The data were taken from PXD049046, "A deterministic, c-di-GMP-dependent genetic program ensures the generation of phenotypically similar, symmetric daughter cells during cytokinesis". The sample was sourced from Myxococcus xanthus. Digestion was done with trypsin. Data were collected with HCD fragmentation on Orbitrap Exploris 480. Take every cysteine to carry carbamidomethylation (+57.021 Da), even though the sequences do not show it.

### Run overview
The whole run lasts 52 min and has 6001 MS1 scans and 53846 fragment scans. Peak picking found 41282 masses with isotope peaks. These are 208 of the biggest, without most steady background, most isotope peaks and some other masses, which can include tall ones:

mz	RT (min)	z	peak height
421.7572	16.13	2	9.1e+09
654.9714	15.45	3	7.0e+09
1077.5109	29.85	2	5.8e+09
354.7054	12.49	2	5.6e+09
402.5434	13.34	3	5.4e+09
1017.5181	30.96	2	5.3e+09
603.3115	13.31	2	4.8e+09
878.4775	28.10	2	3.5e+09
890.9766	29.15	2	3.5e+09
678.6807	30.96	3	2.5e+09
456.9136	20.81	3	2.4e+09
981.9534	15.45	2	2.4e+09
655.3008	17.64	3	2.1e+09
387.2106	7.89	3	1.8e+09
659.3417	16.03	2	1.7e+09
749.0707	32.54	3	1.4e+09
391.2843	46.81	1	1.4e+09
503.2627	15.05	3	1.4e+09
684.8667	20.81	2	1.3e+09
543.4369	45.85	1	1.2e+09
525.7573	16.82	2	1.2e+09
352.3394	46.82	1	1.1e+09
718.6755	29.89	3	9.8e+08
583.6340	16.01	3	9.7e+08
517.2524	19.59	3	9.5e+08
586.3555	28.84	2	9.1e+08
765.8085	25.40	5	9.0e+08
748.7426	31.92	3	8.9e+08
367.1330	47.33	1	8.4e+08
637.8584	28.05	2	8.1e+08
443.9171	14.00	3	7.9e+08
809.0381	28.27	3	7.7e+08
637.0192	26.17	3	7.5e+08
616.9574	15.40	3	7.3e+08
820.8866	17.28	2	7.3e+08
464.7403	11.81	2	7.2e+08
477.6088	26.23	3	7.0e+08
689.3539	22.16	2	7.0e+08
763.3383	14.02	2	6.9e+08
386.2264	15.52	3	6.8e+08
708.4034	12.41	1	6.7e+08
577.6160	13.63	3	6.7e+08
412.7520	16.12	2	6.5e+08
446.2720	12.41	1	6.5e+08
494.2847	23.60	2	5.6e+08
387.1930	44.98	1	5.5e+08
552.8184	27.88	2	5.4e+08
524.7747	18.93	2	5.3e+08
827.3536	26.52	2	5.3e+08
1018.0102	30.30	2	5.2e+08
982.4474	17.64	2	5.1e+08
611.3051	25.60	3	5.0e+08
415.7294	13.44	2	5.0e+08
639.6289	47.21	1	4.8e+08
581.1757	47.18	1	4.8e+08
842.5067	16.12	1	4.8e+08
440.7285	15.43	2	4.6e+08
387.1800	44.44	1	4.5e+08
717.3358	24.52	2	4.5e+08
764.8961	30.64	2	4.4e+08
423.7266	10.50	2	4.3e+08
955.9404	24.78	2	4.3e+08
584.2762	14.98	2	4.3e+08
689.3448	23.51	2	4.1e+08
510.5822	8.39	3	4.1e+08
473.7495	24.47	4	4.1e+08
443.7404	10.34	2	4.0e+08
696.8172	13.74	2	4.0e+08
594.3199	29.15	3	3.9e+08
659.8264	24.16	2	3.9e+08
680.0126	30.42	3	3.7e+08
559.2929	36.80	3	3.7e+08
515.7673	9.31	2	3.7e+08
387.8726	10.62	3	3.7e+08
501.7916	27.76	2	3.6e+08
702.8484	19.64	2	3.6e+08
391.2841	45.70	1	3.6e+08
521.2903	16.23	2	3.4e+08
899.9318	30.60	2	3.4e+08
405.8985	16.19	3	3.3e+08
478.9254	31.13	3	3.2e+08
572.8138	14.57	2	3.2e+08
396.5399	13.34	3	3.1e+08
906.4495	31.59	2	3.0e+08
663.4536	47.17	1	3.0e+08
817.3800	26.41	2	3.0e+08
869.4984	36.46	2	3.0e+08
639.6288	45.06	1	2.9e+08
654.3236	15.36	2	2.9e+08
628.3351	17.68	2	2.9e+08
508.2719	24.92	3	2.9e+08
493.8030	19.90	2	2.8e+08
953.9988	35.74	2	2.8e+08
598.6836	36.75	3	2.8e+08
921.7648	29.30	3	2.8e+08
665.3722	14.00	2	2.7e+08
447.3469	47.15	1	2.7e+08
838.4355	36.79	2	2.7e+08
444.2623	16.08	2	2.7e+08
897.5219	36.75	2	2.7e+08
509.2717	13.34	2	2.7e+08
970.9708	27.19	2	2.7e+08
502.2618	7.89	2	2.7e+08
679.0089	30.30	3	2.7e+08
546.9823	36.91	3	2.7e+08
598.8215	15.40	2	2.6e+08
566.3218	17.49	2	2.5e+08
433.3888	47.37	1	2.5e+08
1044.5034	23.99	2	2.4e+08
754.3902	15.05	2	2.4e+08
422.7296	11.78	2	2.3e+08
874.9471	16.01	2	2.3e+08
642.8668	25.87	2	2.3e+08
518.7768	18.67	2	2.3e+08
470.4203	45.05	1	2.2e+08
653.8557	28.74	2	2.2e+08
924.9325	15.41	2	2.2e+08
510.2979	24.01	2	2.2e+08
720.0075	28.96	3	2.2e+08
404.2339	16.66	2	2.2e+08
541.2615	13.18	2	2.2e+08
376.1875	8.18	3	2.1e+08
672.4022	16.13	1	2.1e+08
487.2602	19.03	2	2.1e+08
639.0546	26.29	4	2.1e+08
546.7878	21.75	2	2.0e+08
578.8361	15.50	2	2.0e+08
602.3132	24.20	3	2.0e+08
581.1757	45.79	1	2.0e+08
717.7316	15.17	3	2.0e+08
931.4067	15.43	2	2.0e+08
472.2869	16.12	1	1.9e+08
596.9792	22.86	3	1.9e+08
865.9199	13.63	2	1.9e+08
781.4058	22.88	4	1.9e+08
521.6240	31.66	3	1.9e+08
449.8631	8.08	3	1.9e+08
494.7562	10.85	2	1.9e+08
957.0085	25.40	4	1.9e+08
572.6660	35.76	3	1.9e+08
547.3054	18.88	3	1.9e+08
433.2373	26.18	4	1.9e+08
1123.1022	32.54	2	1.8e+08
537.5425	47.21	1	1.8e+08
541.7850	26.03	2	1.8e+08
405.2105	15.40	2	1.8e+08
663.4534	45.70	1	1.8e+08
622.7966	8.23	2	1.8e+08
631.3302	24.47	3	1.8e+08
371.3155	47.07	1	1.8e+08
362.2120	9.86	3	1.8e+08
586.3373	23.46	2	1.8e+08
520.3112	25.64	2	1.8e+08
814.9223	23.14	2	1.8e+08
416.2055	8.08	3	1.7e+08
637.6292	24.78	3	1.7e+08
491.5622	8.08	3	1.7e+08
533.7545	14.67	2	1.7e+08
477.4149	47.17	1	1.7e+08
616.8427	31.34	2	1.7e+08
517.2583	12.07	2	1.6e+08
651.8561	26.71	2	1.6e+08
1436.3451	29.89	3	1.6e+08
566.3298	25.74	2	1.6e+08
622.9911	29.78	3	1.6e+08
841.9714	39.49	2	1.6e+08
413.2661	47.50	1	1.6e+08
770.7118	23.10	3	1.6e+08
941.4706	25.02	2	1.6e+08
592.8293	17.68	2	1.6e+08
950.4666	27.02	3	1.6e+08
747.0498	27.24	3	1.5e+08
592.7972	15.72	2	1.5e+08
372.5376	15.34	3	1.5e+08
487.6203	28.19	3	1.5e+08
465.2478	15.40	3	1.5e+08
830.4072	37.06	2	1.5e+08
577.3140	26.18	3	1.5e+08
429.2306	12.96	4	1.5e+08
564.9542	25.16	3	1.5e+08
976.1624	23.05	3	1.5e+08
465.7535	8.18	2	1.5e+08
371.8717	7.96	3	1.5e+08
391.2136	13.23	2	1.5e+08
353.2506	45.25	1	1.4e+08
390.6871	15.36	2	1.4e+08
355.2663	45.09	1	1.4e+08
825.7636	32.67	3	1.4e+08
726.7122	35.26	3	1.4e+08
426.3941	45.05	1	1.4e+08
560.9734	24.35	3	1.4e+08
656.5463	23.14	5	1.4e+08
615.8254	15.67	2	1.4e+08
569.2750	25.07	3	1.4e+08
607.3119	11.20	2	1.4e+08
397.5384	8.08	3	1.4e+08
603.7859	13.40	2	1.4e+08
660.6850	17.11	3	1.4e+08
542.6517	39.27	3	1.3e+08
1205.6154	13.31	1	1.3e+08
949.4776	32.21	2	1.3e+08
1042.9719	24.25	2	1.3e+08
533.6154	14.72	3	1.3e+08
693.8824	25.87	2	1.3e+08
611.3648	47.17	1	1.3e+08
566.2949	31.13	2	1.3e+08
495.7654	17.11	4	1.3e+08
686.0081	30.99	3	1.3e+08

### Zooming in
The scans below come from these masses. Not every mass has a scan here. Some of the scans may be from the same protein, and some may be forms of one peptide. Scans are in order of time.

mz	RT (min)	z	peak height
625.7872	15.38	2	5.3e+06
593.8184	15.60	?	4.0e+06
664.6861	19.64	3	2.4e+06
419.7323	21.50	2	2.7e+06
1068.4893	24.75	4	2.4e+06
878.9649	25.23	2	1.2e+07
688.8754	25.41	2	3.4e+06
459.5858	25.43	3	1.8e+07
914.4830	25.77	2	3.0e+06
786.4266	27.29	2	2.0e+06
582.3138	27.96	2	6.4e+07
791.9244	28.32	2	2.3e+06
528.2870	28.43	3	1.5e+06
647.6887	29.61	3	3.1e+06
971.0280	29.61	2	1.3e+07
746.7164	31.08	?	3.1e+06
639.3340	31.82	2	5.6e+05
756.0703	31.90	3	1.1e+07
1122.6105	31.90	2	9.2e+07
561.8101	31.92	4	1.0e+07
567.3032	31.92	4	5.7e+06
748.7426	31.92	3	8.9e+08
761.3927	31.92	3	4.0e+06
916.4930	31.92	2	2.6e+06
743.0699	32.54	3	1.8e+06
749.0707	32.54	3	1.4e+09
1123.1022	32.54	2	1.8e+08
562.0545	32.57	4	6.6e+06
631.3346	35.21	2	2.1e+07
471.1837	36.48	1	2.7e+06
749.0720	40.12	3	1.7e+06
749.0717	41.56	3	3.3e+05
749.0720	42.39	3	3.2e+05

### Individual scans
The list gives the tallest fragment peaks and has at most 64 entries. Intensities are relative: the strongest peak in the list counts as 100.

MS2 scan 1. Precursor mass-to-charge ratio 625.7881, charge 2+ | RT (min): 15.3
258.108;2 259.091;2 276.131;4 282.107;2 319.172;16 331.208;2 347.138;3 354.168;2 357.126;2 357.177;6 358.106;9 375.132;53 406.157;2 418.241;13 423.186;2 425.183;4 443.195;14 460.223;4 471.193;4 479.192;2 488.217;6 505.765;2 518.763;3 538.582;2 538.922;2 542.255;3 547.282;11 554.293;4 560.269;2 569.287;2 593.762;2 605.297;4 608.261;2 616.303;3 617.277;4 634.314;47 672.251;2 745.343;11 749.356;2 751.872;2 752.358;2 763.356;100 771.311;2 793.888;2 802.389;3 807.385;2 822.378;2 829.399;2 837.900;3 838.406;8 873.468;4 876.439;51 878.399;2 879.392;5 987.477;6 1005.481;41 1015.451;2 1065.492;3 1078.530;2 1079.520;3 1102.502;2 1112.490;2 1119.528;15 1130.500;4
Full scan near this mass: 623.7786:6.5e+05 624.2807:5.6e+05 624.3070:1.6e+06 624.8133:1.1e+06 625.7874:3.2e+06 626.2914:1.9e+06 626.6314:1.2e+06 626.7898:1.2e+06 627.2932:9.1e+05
Peak assignments: 319.17 y3 +SGR, 418.24 y4 +V, 547.28 y5 +E, 634.31 y6 +S, 763.36 y7 +E, 876.44 y8 +I, 1005.48 y9 +E, 1119.53 y10 +N, 560.27 y10^2, 375.13 b3 +MNE, 488.22 b4 +I, 616.30 y6-H2O, 745.34 y7-H2O, 987.48 y9-H2O, 1102.50 y10-NH3, 357.13 b3-H2O, 358.11 b3-NH3, 471.19 b4-NH3, 347.14 a3, 460.22 a4, 617.28 precursor-NH3^2, 357.18 int. NEI
Candidate peptides:
- MNEIESEVSGR: 0.99
From: Biotin carboxyl carrier protein of acetyl-CoA carboxylase (accB, Q1D0B8)

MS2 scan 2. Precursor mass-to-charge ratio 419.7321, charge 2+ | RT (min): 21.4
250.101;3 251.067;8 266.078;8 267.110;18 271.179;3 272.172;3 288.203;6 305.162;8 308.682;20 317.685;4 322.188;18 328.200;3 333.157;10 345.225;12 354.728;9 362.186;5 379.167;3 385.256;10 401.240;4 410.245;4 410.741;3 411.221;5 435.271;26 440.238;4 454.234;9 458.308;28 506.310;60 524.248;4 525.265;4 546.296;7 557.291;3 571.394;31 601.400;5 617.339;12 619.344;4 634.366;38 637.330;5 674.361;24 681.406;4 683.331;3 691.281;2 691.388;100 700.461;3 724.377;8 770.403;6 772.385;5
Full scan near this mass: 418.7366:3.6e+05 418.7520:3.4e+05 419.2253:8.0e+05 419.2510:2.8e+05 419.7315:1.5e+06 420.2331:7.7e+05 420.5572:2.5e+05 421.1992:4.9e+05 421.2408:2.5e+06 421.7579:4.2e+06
Peak assignments: 322.19 y2 +FR, 435.27 y3 +L, 506.31 y4 +A, 634.37 y5 +Q, 317.69 y5^2, 691.39 y6 +G, 333.16 b3 +FGQ, 617.34 y5-NH3, 674.36 y6-NH3, 305.16 a3, 411.22 precursor-NH3^2
Candidate peptides:
- FGQALFR: 0.99
From: Biotin carboxyl carrier protein of acetyl-CoA carboxylase (accB, Q1D0B8)

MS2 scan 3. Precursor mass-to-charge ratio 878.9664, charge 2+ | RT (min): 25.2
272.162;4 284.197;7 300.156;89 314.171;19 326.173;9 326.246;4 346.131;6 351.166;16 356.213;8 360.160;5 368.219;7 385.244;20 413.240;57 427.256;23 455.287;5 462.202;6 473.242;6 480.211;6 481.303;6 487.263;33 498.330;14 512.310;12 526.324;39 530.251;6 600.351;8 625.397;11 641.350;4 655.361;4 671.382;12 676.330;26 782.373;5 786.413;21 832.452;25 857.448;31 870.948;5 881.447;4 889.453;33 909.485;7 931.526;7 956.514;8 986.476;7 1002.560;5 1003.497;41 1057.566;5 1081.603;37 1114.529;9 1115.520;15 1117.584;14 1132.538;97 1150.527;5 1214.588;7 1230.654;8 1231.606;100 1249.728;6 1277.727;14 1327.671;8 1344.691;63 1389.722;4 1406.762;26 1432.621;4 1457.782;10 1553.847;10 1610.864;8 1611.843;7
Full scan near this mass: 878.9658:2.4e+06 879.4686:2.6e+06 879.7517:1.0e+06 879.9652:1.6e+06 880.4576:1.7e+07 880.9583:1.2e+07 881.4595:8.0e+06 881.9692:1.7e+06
Peak assignments: 351.17 y3 +FGQ, 480.21 y4 +E, 676.33 y6 +PV, 889.45 y8 +GR, 1003.50 y9 +N, 1132.54 y10 +E, 1231.61 y11 +V, 1344.69 y12 +L, 1457.78 y13 +I, 300.16 b3 +VAE, 413.24 b4 +I, 526.32 b5 +L, 625.40 b6 +V, 1081.60 b10, 1277.73 b12 +PV, 1406.76 b13 +E, 1553.85 b14 +F, 1610.86 b15 +G, 462.20 y4-H2O, 986.48 y9-NH3, 1114.53 y10-H2O, 1115.52 y10-NH3, 1214.59 y11-NH3, 1327.67 y12-NH3, 272.16 a3, 385.24 a4, 498.33 a5, 1249.73 a12, 314.17 int. AEI, 326.17 int. PVE, 326.25 int. ILV, 427.26 int. AEIL, 455.29 int. EILV, 473.24 int. PVEF
Candidate peptides:
- VAEILVENGRPVEFGQ: 0.99
From: Biotin carboxyl carrier protein of acetyl-CoA carboxylase (accB, Q1D0B8)

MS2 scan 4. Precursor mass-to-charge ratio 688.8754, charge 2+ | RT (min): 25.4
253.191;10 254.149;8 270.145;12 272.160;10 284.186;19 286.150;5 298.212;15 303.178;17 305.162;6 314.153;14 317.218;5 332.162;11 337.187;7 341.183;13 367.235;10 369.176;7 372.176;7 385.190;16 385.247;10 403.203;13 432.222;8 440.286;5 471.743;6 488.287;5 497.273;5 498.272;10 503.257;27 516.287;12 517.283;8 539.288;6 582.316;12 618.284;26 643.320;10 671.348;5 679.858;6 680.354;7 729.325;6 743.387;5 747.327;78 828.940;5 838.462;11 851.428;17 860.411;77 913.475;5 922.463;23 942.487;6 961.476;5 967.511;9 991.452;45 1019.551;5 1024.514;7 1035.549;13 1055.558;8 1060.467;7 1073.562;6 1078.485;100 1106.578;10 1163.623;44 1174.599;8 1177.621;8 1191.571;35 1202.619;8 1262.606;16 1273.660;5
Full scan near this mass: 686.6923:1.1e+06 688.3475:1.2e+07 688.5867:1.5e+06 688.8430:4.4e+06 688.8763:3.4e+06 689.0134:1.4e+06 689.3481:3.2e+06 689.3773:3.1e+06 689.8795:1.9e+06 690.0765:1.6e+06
Peak assignments: 838.46 y7, 967.51 y8 +E, 1163.62 y10 +PV, 582.32 y10^2, 539.29 b5, 743.39 b7 +FG, 942.49 b9 +QA, 471.74 b9^2, 1055.56 b10 +L, 1202.62 b11 +F, 305.16 y2-NH3, 679.86 precursor-H2O^2, 680.35 precursor-NH3^2
Candidate peptides:
- GRPVEFGQALFR: 0.90
From: Biotin carboxyl carrier protein of acetyl-CoA carboxylase (accB, Q1D0B8)

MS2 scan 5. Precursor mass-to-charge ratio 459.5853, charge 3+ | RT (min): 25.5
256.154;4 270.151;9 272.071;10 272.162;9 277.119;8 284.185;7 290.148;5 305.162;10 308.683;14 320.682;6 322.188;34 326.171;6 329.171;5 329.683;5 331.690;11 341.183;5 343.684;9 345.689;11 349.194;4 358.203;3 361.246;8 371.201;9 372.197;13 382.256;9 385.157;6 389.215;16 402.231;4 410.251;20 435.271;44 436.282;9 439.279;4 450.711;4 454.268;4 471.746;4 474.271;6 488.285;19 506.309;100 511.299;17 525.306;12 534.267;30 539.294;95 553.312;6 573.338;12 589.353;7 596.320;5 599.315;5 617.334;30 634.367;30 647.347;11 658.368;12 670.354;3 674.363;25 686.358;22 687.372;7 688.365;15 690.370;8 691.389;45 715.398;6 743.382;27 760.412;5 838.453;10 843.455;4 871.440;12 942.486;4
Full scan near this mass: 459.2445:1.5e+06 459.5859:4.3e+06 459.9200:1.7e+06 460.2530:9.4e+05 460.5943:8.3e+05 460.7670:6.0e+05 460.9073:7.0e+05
The same neutral mass as scan 4, in a different charge state and at about the same time. Shared peaks include scan 4's b5, b7, b9, b9^2 and y7.
Peak assignments: 322.19 y2 +FR, 435.27 y3 +L, 506.31 y4 +A, 634.37 y5 +Q, 691.39 y6 +G, 838.45 y7 +F, 410.25 b4, 539.29 b5 +E, 270.15 b5^2, 686.36 b6 +F, 343.68 b6^2, 743.38 b7 +G, 372.20 b7^2, 871.44 b8 +Q, 942.49 b9 +A, 471.75 b9^2, 305.16 y2-NH3, 617.33 y5-NH3, 674.36 y6-NH3, 382.26 a4, 511.30 a5, 658.37 a6, 277.12 int. EF, 326.17 int. PVE
Candidate peptides:
- GRPVEFGQALFR: 0.99
From: Biotin carboxyl carrier protein of acetyl-CoA carboxylase (accB, Q1D0B8)

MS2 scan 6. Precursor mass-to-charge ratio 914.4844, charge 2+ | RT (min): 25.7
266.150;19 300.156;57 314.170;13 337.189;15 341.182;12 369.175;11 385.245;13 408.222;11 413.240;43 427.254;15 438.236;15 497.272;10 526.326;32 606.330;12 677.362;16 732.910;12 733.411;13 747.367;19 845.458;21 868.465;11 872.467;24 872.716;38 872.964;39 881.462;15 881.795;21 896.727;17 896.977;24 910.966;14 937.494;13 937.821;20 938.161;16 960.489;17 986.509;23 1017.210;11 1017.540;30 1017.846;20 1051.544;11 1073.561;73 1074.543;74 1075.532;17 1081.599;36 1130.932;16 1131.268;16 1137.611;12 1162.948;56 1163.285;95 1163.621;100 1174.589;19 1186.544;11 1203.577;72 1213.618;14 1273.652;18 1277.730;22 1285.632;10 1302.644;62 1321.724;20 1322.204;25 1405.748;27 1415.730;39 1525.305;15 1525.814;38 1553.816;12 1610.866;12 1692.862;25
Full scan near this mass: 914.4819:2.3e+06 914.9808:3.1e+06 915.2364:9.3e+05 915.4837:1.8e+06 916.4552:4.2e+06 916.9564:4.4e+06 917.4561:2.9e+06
Relative to scan 3, the neutral mass is about 71.04 Da heavier. Shared peaks include that scan's b3, b4, b5, b10, b12, b14 and b15. Shifted by that mass: that scan's y6 to 747.37 (y7 here), y8 to 960.49 (y9 here), y9 to 1074.54 (y10 here), y10 to 1203.58 (y11 here), y11 to 1302.64 (y12 here).
Peak assignments: 747.37 y7, 960.49 y9 +GR, 1074.54 y10 +N, 1203.58 y11 +E, 1302.64 y12 +V, 1415.73 y13 +L, 300.16 b3 +VAE, 413.24 b4 +I, 526.33 b5 +L, 1081.60 b10, 1277.73 b12 +PV, 1553.82 b14 +EF, 1610.87 b15 +G, 1186.54 y11-NH3, 1285.63 y12-NH3, 385.25 a4, 314.17 int. AEI, 427.25 int. AEIL
Candidate peptides:
- VAEILVENGRPVEFGQA: 0.99
From: Biotin carboxyl carrier protein of acetyl-CoA carboxylase (accB, Q1D0B8)

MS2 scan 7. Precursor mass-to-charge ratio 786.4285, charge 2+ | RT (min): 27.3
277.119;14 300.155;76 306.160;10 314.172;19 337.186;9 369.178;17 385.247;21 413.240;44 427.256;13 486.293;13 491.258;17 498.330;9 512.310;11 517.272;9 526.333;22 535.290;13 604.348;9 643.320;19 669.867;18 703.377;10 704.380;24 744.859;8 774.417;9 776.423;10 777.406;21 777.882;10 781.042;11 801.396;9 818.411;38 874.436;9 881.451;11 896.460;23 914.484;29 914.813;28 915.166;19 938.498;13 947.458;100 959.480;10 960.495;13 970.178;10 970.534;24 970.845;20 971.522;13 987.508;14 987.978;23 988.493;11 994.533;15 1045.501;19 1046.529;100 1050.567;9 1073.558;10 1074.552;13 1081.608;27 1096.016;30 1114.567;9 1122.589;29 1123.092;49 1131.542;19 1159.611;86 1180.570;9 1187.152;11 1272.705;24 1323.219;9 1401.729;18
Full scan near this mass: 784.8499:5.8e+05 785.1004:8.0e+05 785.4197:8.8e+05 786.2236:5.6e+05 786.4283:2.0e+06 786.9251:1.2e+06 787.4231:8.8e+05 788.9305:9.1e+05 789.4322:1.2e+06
Against scan 3, this peptide measures about 185.08 Da lighter. Shared peaks include that scan's b3, b4, b5 and b10. Shifted by that mass: scan 3's y6 to 491.26 (y4 here), y8 to 704.38 (y6 here), y9 to 818.41 (y7 here), y10 to 947.46 (y8 here), y11 to 1046.53 (y9 here).
Peak assignments: 491.26 y4, 704.38 y6 +GR, 818.41 y7 +N, 947.46 y8 +E, 1046.53 y9 +V, 1159.61 y10 +L, 1272.71 y11 +I, 1401.73 y12 +E, 300.16 b3 +VAE, 413.24 b4 +I, 526.33 b5 +L, 1081.61 b10, 277.12 y2-H2O, 801.40 y7-NH3, 385.25 a4, 498.33 a5, 777.41 precursor-H2O^2, 314.17 int. AEI, 427.26 int. AEIL
Candidate peptides:
- VAEILVENGRPVEF: 0.99
From: Biotin carboxyl carrier protein of acetyl-CoA carboxylase (accB, Q1D0B8)

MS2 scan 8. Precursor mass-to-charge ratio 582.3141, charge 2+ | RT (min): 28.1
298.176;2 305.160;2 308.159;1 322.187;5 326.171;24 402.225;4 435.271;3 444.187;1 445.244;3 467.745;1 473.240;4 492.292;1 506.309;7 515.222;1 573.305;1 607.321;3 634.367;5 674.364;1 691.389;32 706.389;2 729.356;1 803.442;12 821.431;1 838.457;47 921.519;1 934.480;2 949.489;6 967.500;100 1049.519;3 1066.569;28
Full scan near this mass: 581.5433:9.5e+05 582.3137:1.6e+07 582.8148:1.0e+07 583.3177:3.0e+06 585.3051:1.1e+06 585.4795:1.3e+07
Relative to scan 5, this peptide measures about 213.12 Da lighter. Recurring here: scan 5's y2, y3, y4, y5, y6 and y7. Moved by the same mass: scan 5's b5 to 326.17 (b3 here), b6 to 473.24 (b4 here), b9 to 729.36 (b7 here).
Peak assignments: 322.19 y2 +FR, 435.27 y3 +L, 506.31 y4 +A, 634.37 y5 +Q, 691.39 y6 +G, 838.46 y7 +F, 967.50 y8 +E, 1066.57 y9 +V, 326.17 b3 +PVE, 473.24 b4 +F, 729.36 b7 +GQA, 305.16 y2-NH3, 674.36 y6-NH3, 821.43 y7-NH3, 949.49 y8-H2O, 308.16 b3-H2O, 298.18 a3, 445.24 a4, 573.31 precursor-H2O^2
Candidate peptides:
- PVEFGQALFR: 0.99
From: Biotin carboxyl carrier protein of acetyl-CoA carboxylase (accB, Q1D0B8)

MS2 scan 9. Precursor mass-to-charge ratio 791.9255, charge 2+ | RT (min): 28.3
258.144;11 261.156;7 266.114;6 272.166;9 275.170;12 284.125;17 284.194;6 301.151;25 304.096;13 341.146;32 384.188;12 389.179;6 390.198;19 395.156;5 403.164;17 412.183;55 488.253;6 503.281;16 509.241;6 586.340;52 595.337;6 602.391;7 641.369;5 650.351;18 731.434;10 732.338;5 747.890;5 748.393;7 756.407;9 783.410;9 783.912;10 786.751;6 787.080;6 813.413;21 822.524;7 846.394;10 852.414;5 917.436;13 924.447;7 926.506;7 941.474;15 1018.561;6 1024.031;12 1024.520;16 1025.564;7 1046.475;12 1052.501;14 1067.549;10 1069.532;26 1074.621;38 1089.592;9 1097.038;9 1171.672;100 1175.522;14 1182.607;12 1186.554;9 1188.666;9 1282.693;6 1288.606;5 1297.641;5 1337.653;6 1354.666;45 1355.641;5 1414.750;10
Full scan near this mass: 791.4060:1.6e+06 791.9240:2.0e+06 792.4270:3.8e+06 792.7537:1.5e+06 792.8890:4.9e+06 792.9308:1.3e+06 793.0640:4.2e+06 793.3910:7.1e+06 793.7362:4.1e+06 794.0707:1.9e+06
Peak assignments: 602.39 y6, 731.43 y7 +E, 1074.62 y10 +PFV, 1171.67 y11 +P, 586.34 y11^2, 1414.75 y13 +DQ, 756.41 y14^2 +P, 284.13 b3 +APD, 412.18 b4 +Q, 509.24 b5 +P, 852.41 b8 +PFV, 1337.65 b13, 1282.69 y12-NH3, 641.37 y12-H2O^2, 747.89 y14-NH3^2, 266.11 b3-H2O, 395.16 b4-NH3, 384.19 a4, 783.41 precursor-NH3^2, 258.14 int. GSI, 341.15 int. PDQ, 748.39 y14-NH3^2 13C, 783.91 precursor-NH3^2 13C
Candidate peptides:
- APDQPPFVEVGSIVK: 0.99
From: Biotin carboxyl carrier protein of acetyl-CoA carboxylase (accB, Q1D0B8)

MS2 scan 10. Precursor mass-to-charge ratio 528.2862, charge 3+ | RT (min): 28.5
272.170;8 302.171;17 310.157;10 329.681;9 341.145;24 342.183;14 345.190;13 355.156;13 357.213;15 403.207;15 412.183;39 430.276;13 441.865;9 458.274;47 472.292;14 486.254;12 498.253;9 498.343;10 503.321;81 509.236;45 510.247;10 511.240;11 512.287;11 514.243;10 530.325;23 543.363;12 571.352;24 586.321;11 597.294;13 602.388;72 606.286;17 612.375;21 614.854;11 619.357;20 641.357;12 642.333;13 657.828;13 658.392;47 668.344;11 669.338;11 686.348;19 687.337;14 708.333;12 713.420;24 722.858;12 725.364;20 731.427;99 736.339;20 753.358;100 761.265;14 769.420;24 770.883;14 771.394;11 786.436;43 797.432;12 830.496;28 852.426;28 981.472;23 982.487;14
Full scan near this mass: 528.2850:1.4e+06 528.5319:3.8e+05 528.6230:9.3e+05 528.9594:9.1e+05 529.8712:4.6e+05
The same neutral mass as scan 9, in a different charge state and at about the same time. Shared peaks include scan 9's b4, b5, b8, y6 and y7.
Peak assignments: 503.32 y5, 602.39 y6 +V, 731.43 y7 +E, 830.50 y8 +V, 412.18 b4, 509.24 b5 +P, 606.29 b6 +P, 753.36 b7 +F, 852.43 b8 +V, 981.47 b9 +E, 713.42 y7-H2O, 357.21 y7-H2O^2, 641.36 y12-H2O^2, 736.34 b7-NH3, 725.36 a7, 341.15 int. PDQ, 342.18 int. PPF
Candidate peptides:
- APDQPPFVEVGSIVK: 0.98
From: Biotin carboxyl carrier protein of acetyl-CoA carboxylase (accB, Q1D0B8)

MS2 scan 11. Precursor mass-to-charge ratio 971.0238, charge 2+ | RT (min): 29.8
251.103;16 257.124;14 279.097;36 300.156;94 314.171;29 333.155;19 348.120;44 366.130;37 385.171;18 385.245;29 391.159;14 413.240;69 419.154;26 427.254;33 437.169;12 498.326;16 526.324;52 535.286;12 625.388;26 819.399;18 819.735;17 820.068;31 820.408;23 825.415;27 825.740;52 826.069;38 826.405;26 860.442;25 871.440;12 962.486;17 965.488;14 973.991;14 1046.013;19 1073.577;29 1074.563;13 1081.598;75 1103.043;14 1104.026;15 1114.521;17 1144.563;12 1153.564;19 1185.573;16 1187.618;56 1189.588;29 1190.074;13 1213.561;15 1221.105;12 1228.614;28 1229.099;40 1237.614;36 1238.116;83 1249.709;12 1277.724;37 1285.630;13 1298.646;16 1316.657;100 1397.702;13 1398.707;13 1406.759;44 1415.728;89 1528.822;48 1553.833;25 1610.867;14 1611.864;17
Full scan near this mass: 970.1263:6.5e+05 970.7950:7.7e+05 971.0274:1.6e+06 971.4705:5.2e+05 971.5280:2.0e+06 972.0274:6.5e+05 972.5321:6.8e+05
Against scan 6, the neutral mass is about 113.08 Da heavier. Shared peaks include scan 6's b3, b4, b5, b10, b12, b14 and b15. Shifted by that mass: that scan's y7 to 860.44 (y8 here), y9 to 1073.58 (y10 here), y10 to 1187.62 (y11 here), y11 to 1316.66 (y12 here), y12 to 1415.73 (y13 here).
Peak assignments: 535.29 y5, 860.44 y8 +PVE, 1073.58 y10 +GR, 1187.62 y11 +N, 1316.66 y12 +E, 1415.73 y13 +V, 1528.82 y14 +L, 300.16 b3 +VAE, 413.24 b4 +I, 526.32 b5 +L, 625.39 b6 +V, 1081.60 b10, 1277.72 b12 +PV, 1406.76 b13 +E, 1553.83 b14 +F, 1610.87 b15 +G, 314.17 y3-NH3, 1298.65 y12-H2O, 1397.70 y13-H2O, 1398.71 y13-NH3, 385.25 a4, 498.33 a5, 257.12 int. GQA, 333.16 int. FGQ, 427.25 int. AEIL, 1611.86 b15 13C
Candidate peptides:
- VAEILVENGRPVEFGQAL: 0.99
From: Biotin carboxyl carrier protein of acetyl-CoA carboxylase (accB, Q1D0B8)

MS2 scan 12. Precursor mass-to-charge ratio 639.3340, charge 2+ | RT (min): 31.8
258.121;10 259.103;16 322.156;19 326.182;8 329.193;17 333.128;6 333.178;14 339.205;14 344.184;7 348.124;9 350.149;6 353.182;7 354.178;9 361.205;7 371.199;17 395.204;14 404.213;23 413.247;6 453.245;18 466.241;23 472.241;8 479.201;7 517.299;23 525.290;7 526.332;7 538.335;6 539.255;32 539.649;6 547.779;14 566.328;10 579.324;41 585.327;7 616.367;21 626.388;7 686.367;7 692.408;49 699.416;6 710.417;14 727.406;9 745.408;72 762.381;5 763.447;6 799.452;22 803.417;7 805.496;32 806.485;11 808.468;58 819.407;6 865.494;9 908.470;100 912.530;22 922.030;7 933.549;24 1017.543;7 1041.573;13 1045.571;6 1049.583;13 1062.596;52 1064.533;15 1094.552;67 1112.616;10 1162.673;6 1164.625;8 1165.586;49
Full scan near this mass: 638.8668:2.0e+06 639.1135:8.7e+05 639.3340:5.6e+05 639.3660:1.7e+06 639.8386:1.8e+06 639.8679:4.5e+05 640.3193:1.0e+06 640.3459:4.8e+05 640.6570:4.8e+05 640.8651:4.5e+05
Peak assignments: 413.25 b4, 526.33 b5 +L, 686.37 b6 +C, 799.45 b7 +I, 912.53 b8 +I, 1041.57 b9 +E, 1112.62 b10 +A, 348.12 y3-H2O
Candidate peptides:
- KGQVLCIIEAM[+15.9949]: 0.80
From: Biotin carboxyl carrier protein of acetyl-CoA carboxylase (accB, Q1D0B8), if the peptide is right

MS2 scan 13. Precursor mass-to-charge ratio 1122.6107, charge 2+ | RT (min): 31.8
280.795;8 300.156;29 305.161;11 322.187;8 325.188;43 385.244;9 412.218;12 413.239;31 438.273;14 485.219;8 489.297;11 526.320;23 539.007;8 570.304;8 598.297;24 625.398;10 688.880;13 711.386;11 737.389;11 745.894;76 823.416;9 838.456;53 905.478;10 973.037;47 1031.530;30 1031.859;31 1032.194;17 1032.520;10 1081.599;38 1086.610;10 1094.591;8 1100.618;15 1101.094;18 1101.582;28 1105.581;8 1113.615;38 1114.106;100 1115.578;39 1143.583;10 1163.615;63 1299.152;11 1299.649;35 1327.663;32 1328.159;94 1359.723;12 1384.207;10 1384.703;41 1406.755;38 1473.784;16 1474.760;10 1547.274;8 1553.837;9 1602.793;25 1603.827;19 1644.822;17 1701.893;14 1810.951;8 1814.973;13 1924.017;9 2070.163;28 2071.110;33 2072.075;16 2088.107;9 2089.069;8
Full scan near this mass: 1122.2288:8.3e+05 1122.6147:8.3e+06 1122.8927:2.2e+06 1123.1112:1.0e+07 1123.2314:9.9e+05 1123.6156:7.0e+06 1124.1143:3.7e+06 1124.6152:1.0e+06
Compared with scan 11, the neutral mass is about 303.17 Da heavier. Recurring here: scan 11's b3, b4, b5, b6, b10, b13 and b14. Shifted by that mass: that scan's y5 to 838.46 (y7 here), y8 to 1163.62 (y10 here).
Peak assignments: 322.19 y2 +FR, 838.46 y7, 1163.62 y10 +PVE, 688.88 y12^2 +GR, 745.89 y13^2 +N, 973.04 y17^2, 300.16 b3 +VAE, 413.24 b4 +I, 526.32 b5 +L, 625.40 b6 +V, 1081.60 b10, 1406.76 b13 +PVE, 1553.84 b14 +F, 905.48 b17^2 +GQA, 305.16 y2-NH3, 1359.72 y12-NH3, 737.39 y13-NH3^2, 1602.79 y14-NH3, 1701.89 y15-NH3, 1814.97 y16-NH3, 385.24 a4, 1113.62 precursor-H2O^2, 1114.11 precursor-NH3^2
Candidate peptides:
- VAEILVENGRPVEFGQALFR: 0.99
From: Biotin carboxyl carrier protein of acetyl-CoA carboxylase (accB, Q1D0B8)

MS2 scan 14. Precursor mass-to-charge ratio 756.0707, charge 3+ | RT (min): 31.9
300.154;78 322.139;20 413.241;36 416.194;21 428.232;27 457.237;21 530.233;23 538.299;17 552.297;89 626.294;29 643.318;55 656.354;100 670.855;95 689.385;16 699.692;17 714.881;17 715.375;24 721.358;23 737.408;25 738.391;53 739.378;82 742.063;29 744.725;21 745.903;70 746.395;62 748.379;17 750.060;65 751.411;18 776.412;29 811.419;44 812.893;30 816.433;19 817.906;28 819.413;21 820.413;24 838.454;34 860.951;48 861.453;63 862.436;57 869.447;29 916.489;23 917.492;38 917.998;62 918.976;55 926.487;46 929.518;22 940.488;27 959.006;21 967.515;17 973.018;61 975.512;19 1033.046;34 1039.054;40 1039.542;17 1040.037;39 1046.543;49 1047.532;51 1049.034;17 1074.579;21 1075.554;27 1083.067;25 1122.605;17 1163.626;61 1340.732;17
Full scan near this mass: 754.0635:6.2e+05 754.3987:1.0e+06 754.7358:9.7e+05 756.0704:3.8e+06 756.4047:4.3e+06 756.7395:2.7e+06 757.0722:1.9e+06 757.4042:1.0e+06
Peak assignments: 838.45 y7, 967.52 y8 +E, 1163.63 y10 +PV, 745.90 y13^2 +NGR, 916.49 y16^2 +LVE, 322.14 b3 +VAE[+21.9819], 776.41 b7, 552.30 b10^2 +NGR, 714.88 b13^2 +PVE, 973.02 b18^2, 1046.54 b19^2 +F, 1039.54 y18-H2O^2, 1040.04 y18-NH3^2, 1075.55 y19-NH3^2, 750.06 precursor-H2O^3
Candidate peptides:
- VAEILVENGRPVEFGQALFR with a sodium ion in place of a proton (+21.982 Da); the site is not settled: 0.40
From: Biotin carboxyl carrier protein of acetyl-CoA carboxylase (accB, Q1D0B8), if the peptide is right

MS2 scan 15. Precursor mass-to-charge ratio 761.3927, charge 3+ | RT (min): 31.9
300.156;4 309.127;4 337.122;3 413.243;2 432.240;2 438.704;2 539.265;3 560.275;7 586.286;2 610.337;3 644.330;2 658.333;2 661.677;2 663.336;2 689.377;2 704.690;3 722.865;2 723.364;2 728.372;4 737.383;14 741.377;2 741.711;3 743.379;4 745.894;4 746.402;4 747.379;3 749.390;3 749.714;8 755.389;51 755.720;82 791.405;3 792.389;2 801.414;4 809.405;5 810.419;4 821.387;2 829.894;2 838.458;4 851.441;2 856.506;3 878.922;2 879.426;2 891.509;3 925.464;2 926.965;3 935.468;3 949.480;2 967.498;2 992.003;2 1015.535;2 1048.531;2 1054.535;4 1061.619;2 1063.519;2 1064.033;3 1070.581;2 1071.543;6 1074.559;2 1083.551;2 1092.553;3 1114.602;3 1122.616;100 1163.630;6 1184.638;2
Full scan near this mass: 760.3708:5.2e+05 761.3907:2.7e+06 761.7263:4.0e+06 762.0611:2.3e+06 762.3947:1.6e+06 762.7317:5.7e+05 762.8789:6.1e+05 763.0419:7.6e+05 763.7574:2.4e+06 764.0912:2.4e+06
Peak assignments: no assignments
Candidate peptides: unassigned

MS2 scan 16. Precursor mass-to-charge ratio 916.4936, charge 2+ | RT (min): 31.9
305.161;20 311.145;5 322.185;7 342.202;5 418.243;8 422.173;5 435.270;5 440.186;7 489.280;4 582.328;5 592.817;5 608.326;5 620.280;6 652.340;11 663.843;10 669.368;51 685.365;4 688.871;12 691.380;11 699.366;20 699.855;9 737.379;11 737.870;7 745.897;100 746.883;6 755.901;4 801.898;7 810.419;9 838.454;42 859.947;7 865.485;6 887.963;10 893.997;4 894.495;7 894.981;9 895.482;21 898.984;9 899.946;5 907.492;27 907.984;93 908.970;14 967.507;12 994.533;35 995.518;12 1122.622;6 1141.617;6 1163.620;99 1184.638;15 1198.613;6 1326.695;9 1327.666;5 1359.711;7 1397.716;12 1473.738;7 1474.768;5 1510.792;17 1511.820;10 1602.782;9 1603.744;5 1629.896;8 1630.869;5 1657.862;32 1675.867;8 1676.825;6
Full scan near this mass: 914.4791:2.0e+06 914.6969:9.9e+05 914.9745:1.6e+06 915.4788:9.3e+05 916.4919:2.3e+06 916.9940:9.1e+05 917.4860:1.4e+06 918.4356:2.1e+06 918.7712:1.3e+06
Compared with scan 13, this peptide measures about 412.23 Da lighter. The two peak together, so the shorter may have broken off the longer in the ion source. The peaks in common include scan 13's y2, y7, y10, y12^2 and y13^2. Moved by the same mass, divided by the ion's charge: that scan's b10 to 669.37 (b6 here), b13 to 994.53 (b9 here), b14 to 1141.62 (b10 here), b17^2 to 699.37 (b13^2 here).
Peak assignments: 322.19 y2 +FR, 435.27 y3 +L, 691.38 y6 +GQA, 838.45 y7 +F, 967.51 y8 +E, 1163.62 y10 +PV, 688.87 y12^2 +GR, 745.90 y13^2 +N, 810.42 y14^2 +E, 859.95 y15^2 +V, 342.20 b3 +LVE, 669.37 b6 +NGR, 865.49 b8 +PV, 994.53 b9 +E, 1141.62 b10 +F, 1198.61 b11 +G, 1326.70 b12 +Q, 663.84 b12^2, 1397.72 b13 +A, 699.37 b13^2, 1510.79 b14 +L, 755.90 b14^2, 1657.86 b15 +F, 305.16 y2-NH3, 418.24 y3-NH3, 489.28 y4-NH3, 1359.71 y12-NH3, 1473.74 y13-NH3, 737.38 y13-NH3^2, 1602.78 y14-NH3, 801.90 y14-NH3^2, 652.34 b6-NH3, 907.49 precursor-H2O^2, 907.98 precursor-NH3^2
Candidate peptides:
- LVENGRPVEFGQALFR: 0.99
From: Biotin carboxyl carrier protein of acetyl-CoA carboxylase (accB, Q1D0B8)

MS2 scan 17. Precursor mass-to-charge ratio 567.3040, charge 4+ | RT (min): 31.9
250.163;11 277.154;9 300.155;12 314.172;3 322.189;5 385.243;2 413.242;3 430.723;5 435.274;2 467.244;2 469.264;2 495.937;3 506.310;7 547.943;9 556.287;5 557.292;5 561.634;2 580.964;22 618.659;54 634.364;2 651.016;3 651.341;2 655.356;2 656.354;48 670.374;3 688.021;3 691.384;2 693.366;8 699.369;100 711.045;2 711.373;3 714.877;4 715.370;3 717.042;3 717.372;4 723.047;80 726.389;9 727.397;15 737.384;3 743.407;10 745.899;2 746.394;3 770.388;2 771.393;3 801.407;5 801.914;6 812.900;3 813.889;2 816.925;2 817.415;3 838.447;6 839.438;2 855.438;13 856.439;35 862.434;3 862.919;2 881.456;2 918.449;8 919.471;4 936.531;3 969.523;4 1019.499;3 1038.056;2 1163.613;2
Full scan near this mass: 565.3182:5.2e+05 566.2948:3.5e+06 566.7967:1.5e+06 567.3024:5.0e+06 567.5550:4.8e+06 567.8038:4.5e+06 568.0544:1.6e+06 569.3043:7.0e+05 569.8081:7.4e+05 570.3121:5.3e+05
Against scan 13, this peptide measures about 21.98 Da heavier. The peaks in common include scan 13's b3, b4, y2, y7, y10 and y13^2.
Peak assignments: 322.19 y2 +FR, 435.27 y3 +L, 506.31 y4 +A, 634.36 y5 +Q, 691.38 y6 +G, 838.45 y7 +F, 1163.61 y10 +PVE, 745.90 y13^2 +NGR, 547.94 y14^3 +E[+21.9819], 580.96 y15^3 +V, 618.66 y16^3 +L, 656.35 y17^3 +I, 699.37 y18^3 +E, 723.05 y19^3 +A, 300.16 b3 +VAE, 413.24 b4 +I, 714.88 b13^2, 816.93 b15^2 +FG, 737.38 y13-NH3^2, 812.90 y14-NH3^2, 862.43 y15-NH3^2, 385.24 a4, 314.17 int. AEI, 746.39 y13^2 13C
Candidate peptides:
- VAEILVENGRPVEFGQALFR with a sodium ion in place of a proton (+21.982 Da); the site is not settled: 0.90
From: Biotin carboxyl carrier protein of acetyl-CoA carboxylase (accB, Q1D0B8)

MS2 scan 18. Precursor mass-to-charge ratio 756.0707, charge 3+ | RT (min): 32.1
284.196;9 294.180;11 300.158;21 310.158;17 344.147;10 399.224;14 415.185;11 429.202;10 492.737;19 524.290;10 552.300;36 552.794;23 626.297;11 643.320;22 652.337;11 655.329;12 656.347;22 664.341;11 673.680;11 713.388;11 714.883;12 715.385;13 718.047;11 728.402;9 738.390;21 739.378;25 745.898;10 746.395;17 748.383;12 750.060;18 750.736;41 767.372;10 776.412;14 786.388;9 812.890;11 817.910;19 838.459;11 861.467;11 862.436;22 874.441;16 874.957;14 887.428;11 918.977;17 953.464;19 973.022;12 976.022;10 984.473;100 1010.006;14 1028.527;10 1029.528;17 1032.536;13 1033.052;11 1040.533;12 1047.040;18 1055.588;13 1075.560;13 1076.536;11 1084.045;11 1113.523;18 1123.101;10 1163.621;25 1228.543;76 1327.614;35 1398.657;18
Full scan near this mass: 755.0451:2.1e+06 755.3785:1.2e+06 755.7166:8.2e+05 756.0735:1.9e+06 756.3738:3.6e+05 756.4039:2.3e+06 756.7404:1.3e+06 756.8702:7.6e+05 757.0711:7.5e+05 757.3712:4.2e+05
The same neutral mass and time as scan 17, whose b3, b13^2, y7, y10, y13^2 and y17^3 are here too. So it is probably the same peptide, though this scan can't settle it alone.
Peak assignments: no assignments
Candidate peptides: unidentified

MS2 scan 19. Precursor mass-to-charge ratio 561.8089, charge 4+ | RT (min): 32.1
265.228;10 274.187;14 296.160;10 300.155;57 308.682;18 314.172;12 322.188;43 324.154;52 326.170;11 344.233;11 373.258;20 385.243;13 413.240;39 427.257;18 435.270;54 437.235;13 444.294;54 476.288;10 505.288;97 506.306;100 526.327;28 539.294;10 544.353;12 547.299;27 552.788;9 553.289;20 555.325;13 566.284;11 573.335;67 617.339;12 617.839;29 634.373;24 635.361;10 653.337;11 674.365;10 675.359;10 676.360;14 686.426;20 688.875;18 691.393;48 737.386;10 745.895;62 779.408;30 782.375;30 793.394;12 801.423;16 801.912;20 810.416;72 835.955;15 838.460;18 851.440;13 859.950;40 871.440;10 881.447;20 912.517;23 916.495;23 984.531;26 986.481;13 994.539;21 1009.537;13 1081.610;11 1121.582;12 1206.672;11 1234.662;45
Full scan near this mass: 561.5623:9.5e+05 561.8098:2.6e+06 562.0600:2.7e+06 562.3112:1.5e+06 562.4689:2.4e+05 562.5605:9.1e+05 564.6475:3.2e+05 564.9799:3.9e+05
The same neutral mass as scan 13, in a different charge state and at about the same time. Shared peaks include that scan's b3, b4, b5, b10, y2, y7, y12^2 and y13^2.
Peak assignments: 322.19 y2 +FR, 435.27 y3 +L, 506.31 y4 +A, 634.37 y5 +Q, 691.39 y6 +G, 838.46 y7 +F, 688.88 y12^2, 745.90 y13^2 +N, 810.42 y14^2 +E, 859.95 y15^2 +V, 916.50 y16^2 +L, 300.16 b3 +VAE, 413.24 b4 +I, 526.33 b5 +L, 1081.61 b10, 617.34 y5-NH3, 674.37 y6-NH3, 737.39 y13-NH3^2, 801.42 y14-H2O^2, 801.91 y14-NH3^2, 851.44 b8-NH3, 385.24 a4, 296.16 int. AEI-H2O, 314.17 int. AEI, 326.17 int. PVE, 427.26 int. AEIL
Candidate peptides:
- VAEILVENGRPVEFGQALFR: 0.99
From: Biotin carboxyl carrier protein of acetyl-CoA carboxylase (accB, Q1D0B8)

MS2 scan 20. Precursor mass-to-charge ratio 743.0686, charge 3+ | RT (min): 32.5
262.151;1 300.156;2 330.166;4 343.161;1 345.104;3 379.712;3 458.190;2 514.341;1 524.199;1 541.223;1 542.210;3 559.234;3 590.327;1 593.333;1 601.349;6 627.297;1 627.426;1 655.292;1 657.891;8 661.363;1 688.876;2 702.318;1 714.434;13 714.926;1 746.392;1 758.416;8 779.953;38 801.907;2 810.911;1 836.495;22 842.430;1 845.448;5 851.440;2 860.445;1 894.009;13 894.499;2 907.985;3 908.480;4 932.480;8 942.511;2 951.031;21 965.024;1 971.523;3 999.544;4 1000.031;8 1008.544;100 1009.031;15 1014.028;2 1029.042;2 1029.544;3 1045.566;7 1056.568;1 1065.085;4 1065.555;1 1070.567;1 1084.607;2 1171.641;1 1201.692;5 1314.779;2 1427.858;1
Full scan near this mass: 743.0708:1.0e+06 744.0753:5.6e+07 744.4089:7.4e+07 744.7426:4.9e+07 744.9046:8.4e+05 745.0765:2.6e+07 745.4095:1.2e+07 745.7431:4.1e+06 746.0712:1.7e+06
Peak assignments: 801.91 y14^2, 851.44 y15^2 +V, 907.99 y16^2 +L, 1029.04 y18^2 +EI, 300.16 b3 +VAE, 842.43 y15-H2O^2, 908.48 b9-NH3, 1029.54 y18^2 13C
Candidate peptides:
- VAEILVENGRPVEFGQ[-17.0265]ALFR: 0.20
- VAEILVEN[-17.0265]GRPVEFGQALFR: 0.10
These differ only in where the modification sits.
From: Biotin carboxyl carrier protein of acetyl-CoA carboxylase (accB, Q1D0B8), if the peptide is right

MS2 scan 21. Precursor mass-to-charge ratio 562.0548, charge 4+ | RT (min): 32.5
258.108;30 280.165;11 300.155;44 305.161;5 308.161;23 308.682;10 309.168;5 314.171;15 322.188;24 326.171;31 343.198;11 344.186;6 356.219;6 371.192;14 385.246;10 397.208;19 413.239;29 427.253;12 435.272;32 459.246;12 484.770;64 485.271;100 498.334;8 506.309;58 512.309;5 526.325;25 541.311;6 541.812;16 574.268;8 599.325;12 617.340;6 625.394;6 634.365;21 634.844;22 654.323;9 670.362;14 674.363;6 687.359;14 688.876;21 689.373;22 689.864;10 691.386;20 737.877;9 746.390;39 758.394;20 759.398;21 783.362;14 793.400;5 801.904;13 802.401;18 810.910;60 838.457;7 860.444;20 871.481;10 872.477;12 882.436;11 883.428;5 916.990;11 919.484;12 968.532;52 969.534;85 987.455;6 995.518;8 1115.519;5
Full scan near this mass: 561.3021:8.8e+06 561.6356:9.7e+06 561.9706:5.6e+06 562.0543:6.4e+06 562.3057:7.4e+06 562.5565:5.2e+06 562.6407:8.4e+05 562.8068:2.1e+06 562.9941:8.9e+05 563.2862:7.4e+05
Against scan 13, this peptide measures about 0.98 Da heavier. The peaks in common include scan 13's b3, b4, b5, b6, y2, y7 and y12^2. Moved by the same mass, divided by the ion's charge: scan 13's y13^2 to 746.39.
Peak assignments: 322.19 y2 +FR, 435.27 y3 +L, 506.31 y4 +A, 634.37 y5 +Q, 691.39 y6 +G, 838.46 y7 +F, 688.88 y12^2, 746.39 y13^2 +N[+0.9840], 810.91 y14^2 +E, 860.44 y15^2 +V, 916.99 y16^2 +L, 300.16 b3 +VAE, 413.24 b4 +I, 526.33 b5 +L, 625.39 b6 +V, 305.16 y2-NH3, 617.34 y5-NH3, 674.36 y6-NH3, 737.88 y13-NH3^2, 801.90 y14-H2O^2, 802.40 y14-NH3^2, 385.25 a4, 308.16 int. PVE-H2O, 314.17 int. AEI, 326.17 int. PVE, 356.22 int. EIL, 427.25 int. AEIL, 689.37 y12^2 13C
Candidate peptides:
- VAEILVEN[+0.9840]GRPVEFGQALFR: 0.90
From: Biotin carboxyl carrier protein of acetyl-CoA carboxylase (accB, Q1D0B8)

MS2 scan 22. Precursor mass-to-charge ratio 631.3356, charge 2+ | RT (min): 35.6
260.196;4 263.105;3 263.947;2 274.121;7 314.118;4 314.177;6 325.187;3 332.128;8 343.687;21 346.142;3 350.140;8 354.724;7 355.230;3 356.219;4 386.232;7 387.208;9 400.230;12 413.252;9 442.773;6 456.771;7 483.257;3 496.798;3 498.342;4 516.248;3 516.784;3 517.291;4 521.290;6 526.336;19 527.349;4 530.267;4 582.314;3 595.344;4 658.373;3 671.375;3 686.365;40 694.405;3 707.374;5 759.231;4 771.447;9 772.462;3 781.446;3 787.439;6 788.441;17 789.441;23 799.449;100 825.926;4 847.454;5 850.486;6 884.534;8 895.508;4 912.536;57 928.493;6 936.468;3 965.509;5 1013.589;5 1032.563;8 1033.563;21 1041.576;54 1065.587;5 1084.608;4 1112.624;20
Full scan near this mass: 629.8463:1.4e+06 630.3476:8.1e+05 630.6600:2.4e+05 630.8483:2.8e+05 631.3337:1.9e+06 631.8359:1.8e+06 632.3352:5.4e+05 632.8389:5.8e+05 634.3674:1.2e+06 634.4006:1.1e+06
Peak assignments: 350.14 y3 +EAM, 413.25 b4, 526.34 b5 +L, 686.37 b6 +C, 343.69 b6^2, 799.45 b7 +I, 400.23 b7^2, 912.54 b8 +I, 456.77 b8^2, 1041.58 b9 +E, 521.29 b9^2, 1112.62 b10 +A, 332.13 y3-H2O, 781.45 b7-H2O, 895.51 b8-NH3, 498.34 a5, 658.37 a6, 884.53 a8, 1013.59 a9, 274.12 int. LC, 356.22 int. IIE, 387.21 int. LCI, 516.25 int. CIIE
Candidate peptides:
- KGQVLCIIEAM: 0.99
From: Biotin carboxyl carrier protein of acetyl-CoA carboxylase (accB, Q1D0B8)

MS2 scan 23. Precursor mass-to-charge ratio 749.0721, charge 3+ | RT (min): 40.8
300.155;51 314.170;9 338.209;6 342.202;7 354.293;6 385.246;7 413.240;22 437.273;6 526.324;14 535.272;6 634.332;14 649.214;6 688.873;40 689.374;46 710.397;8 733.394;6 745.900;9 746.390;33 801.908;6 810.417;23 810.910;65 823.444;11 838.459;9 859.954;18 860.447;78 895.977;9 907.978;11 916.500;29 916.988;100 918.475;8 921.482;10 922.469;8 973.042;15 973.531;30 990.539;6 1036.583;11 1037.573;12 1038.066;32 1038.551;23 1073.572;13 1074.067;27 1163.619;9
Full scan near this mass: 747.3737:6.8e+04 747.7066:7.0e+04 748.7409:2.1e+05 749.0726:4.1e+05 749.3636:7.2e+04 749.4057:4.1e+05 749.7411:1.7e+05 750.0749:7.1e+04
Same neutral mass as scan 21, in a different charge state, but 8 min later. Recurring here: scan 21's b4, b5, y7, y12^2, y13^2, y14^2, y15^2 and y16^2.
Peak assignments: 838.46 y7, 1163.62 y10 +PVE, 688.87 y12^2 +GR, 746.39 y13^2 +N[+0.9840], 810.91 y14^2 +E, 860.45 y15^2 +V, 916.99 y16^2 +L, 973.53 y17^2 +I, 1073.57 y19^2 +AE, 300.16 b3 +VAE, 413.24 b4 +I, 526.32 b5 +L, 801.91 y14-H2O^2, 907.98 y16-H2O^2, 385.25 a4, 314.17 int. AEI, 342.20 int. LVE, 689.37 y12^2 13C, 1074.07 y19^2 13C
Candidate peptides:
- VAEILVEN[+0.9840]GRPVEFGQALFR: 0.90
From: Biotin carboxyl carrier protein of acetyl-CoA carboxylase (accB, Q1D0B8)

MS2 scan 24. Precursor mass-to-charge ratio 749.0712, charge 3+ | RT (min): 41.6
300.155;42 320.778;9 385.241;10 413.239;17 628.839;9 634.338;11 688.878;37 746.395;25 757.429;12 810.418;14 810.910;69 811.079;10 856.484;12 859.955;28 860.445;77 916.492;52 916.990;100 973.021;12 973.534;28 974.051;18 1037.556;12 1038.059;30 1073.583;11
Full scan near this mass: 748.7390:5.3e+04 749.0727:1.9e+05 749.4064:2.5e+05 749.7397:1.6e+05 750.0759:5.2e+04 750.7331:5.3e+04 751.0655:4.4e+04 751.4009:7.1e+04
Same neutral mass as scan 21, in a different charge state, but 9 min later. Shared peaks include scan 21's b3, b4, y12^2, y13^2, y14^2, y15^2 and y16^2.
Peak assignments: 688.88 y12^2, 746.40 y13^2 +N[+0.9840], 810.91 y14^2 +E, 860.45 y15^2 +V, 916.99 y16^2 +L, 973.53 y17^2 +I, 1038.06 y18^2 +E, 1073.58 y19^2 +A, 300.16 b3 +VAE, 413.24 b4 +I
Candidate peptides:
- VAEILVEN[+0.9840]GRPVEFGQALFR: 0.90
From: Biotin carboxyl carrier protein of acetyl-CoA carboxylase (accB, Q1D0B8)

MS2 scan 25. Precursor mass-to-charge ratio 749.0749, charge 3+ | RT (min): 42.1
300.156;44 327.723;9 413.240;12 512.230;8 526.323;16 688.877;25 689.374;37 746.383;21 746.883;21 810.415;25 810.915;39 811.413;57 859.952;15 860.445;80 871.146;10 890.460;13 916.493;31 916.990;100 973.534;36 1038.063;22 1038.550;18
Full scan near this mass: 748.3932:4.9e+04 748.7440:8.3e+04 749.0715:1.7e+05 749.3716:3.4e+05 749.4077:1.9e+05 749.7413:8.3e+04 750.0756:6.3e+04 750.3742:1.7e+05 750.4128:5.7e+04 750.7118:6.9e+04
Same precursor as scan 23. Recurring here: that scan's b4, b5, y12^2, y13^2, y14^2, y15^2, y16^2 and y17^2.
Peak assignments: 688.88 y12^2, 746.38 y13^2 +N[+0.9840], 810.92 y14^2 +E, 860.45 y15^2 +V, 916.99 y16^2 +L, 973.53 y17^2 +I, 1038.06 y18^2 +E, 300.16 b3 +VAE, 413.24 b4 +I, 526.32 b5 +L, 689.37 y12^2 13C, 746.88 y13^2 13C, 811.41 y14^2 13C
Candidate peptides:
- VAEILVEN[+0.9840]GRPVEFGQALFR: 0.90
From: Biotin carboxyl carrier protein of acetyl-CoA carboxylase (accB, Q1D0B8)

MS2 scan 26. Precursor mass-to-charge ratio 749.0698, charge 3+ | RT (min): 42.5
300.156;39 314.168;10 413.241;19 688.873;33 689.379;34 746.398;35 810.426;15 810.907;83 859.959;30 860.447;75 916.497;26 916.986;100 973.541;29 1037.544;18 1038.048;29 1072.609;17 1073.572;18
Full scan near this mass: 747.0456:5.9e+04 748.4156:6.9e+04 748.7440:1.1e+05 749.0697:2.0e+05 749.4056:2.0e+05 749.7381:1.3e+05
The same neutral mass as scan 21, in a different charge state, but 10 min later. The peaks in common include that scan's b3, b4, y12^2, y13^2, y14^2, y15^2 and y16^2.
Peak assignments: 688.87 y12^2, 746.40 y13^2 +N[+0.9840], 810.91 y14^2 +E, 860.45 y15^2 +V, 916.99 y16^2 +L, 973.54 y17^2 +I, 1038.05 y18^2 +E, 1073.57 y19^2 +A, 300.16 b3 +VAE, 413.24 b4 +I, 689.38 y12^2 13C
Candidate peptides:
- VAEILVEN[+0.9840]GRPVEFGQALFR: 0.90
From: Biotin carboxyl carrier protein of acetyl-CoA carboxylase (accB, Q1D0B8)

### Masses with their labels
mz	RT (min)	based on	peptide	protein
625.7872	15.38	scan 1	MNEIESEVSGR	accB
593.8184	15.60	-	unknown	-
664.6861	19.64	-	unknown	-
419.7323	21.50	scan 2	FGQALFR	accB
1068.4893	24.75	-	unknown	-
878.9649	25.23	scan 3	VAEILVENGRPVEFGQ	accB
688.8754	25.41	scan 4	GRPVEFGQALFR	accB
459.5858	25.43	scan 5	GRPVEFGQALFR	accB
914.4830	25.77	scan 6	VAEILVENGRPVEFGQA	accB
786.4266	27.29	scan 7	VAEILVENGRPVEF	accB
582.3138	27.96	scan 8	PVEFGQALFR	accB
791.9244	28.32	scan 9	APDQPPFVEVGSIVK	accB
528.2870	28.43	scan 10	APDQPPFVEVGSIVK	accB
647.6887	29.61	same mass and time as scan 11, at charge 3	VAEILVENGRPVEFGQAL	accB
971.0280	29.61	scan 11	VAEILVENGRPVEFGQAL	accB
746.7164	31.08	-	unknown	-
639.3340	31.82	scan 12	KGQVLCIIEAM[+15.9949] (uncertain)	accB, if the peptide is right
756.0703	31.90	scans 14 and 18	VAEILVENGRPVEFGQALFR with a sodium ion in place of a proton (+21.982 Da); the site is not settled (only a guess)	accB, if the peptide is right
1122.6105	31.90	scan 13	VAEILVENGRPVEFGQALFR	accB
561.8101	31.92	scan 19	VAEILVENGRPVEFGQALFR	accB
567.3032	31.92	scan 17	VAEILVENGRPVEFGQALFR with a sodium ion in place of a proton (+21.982 Da) (unlocalised)	accB
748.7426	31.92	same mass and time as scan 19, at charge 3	VAEILVENGRPVEFGQALFR	accB
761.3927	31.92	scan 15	unknown	-
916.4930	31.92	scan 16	LVENGRPVEFGQALFR	accB
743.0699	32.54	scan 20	VAEILVENGRPVEFGQ[-17.0265]ALFR (only a guess)	accB, if the peptide is right
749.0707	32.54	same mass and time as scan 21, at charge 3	VAEILVEN[+0.9840]GRPVEFGQALFR	accB
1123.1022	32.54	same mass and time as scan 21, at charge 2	VAEILVEN[+0.9840]GRPVEFGQALFR	accB
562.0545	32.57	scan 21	VAEILVEN[+0.9840]GRPVEFGQALFR	accB
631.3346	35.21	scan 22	KGQVLCIIEAM	accB
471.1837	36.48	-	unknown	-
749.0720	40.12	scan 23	VAEILVEN[+0.9840]GRPVEFGQALFR	accB
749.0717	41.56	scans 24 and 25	VAEILVEN[+0.9840]GRPVEFGQALFR	accB
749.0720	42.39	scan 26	VAEILVEN[+0.9840]GRPVEFGQALFR	accB

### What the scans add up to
- Scans 1, 2, 3, 4, 5, 6, 7, 8, 9, 10, 11, 13, 16, 17, 19, 21, 22, 23, 24, 25 and 26: 12 peptides of Biotin carboxyl carrier protein of acetyl-CoA carboxylase (accB, Q1D0B8). These scans cover residues 137-162 and 165-195 of its 199 residues. Scans 12, 14 and 20 may belong here too.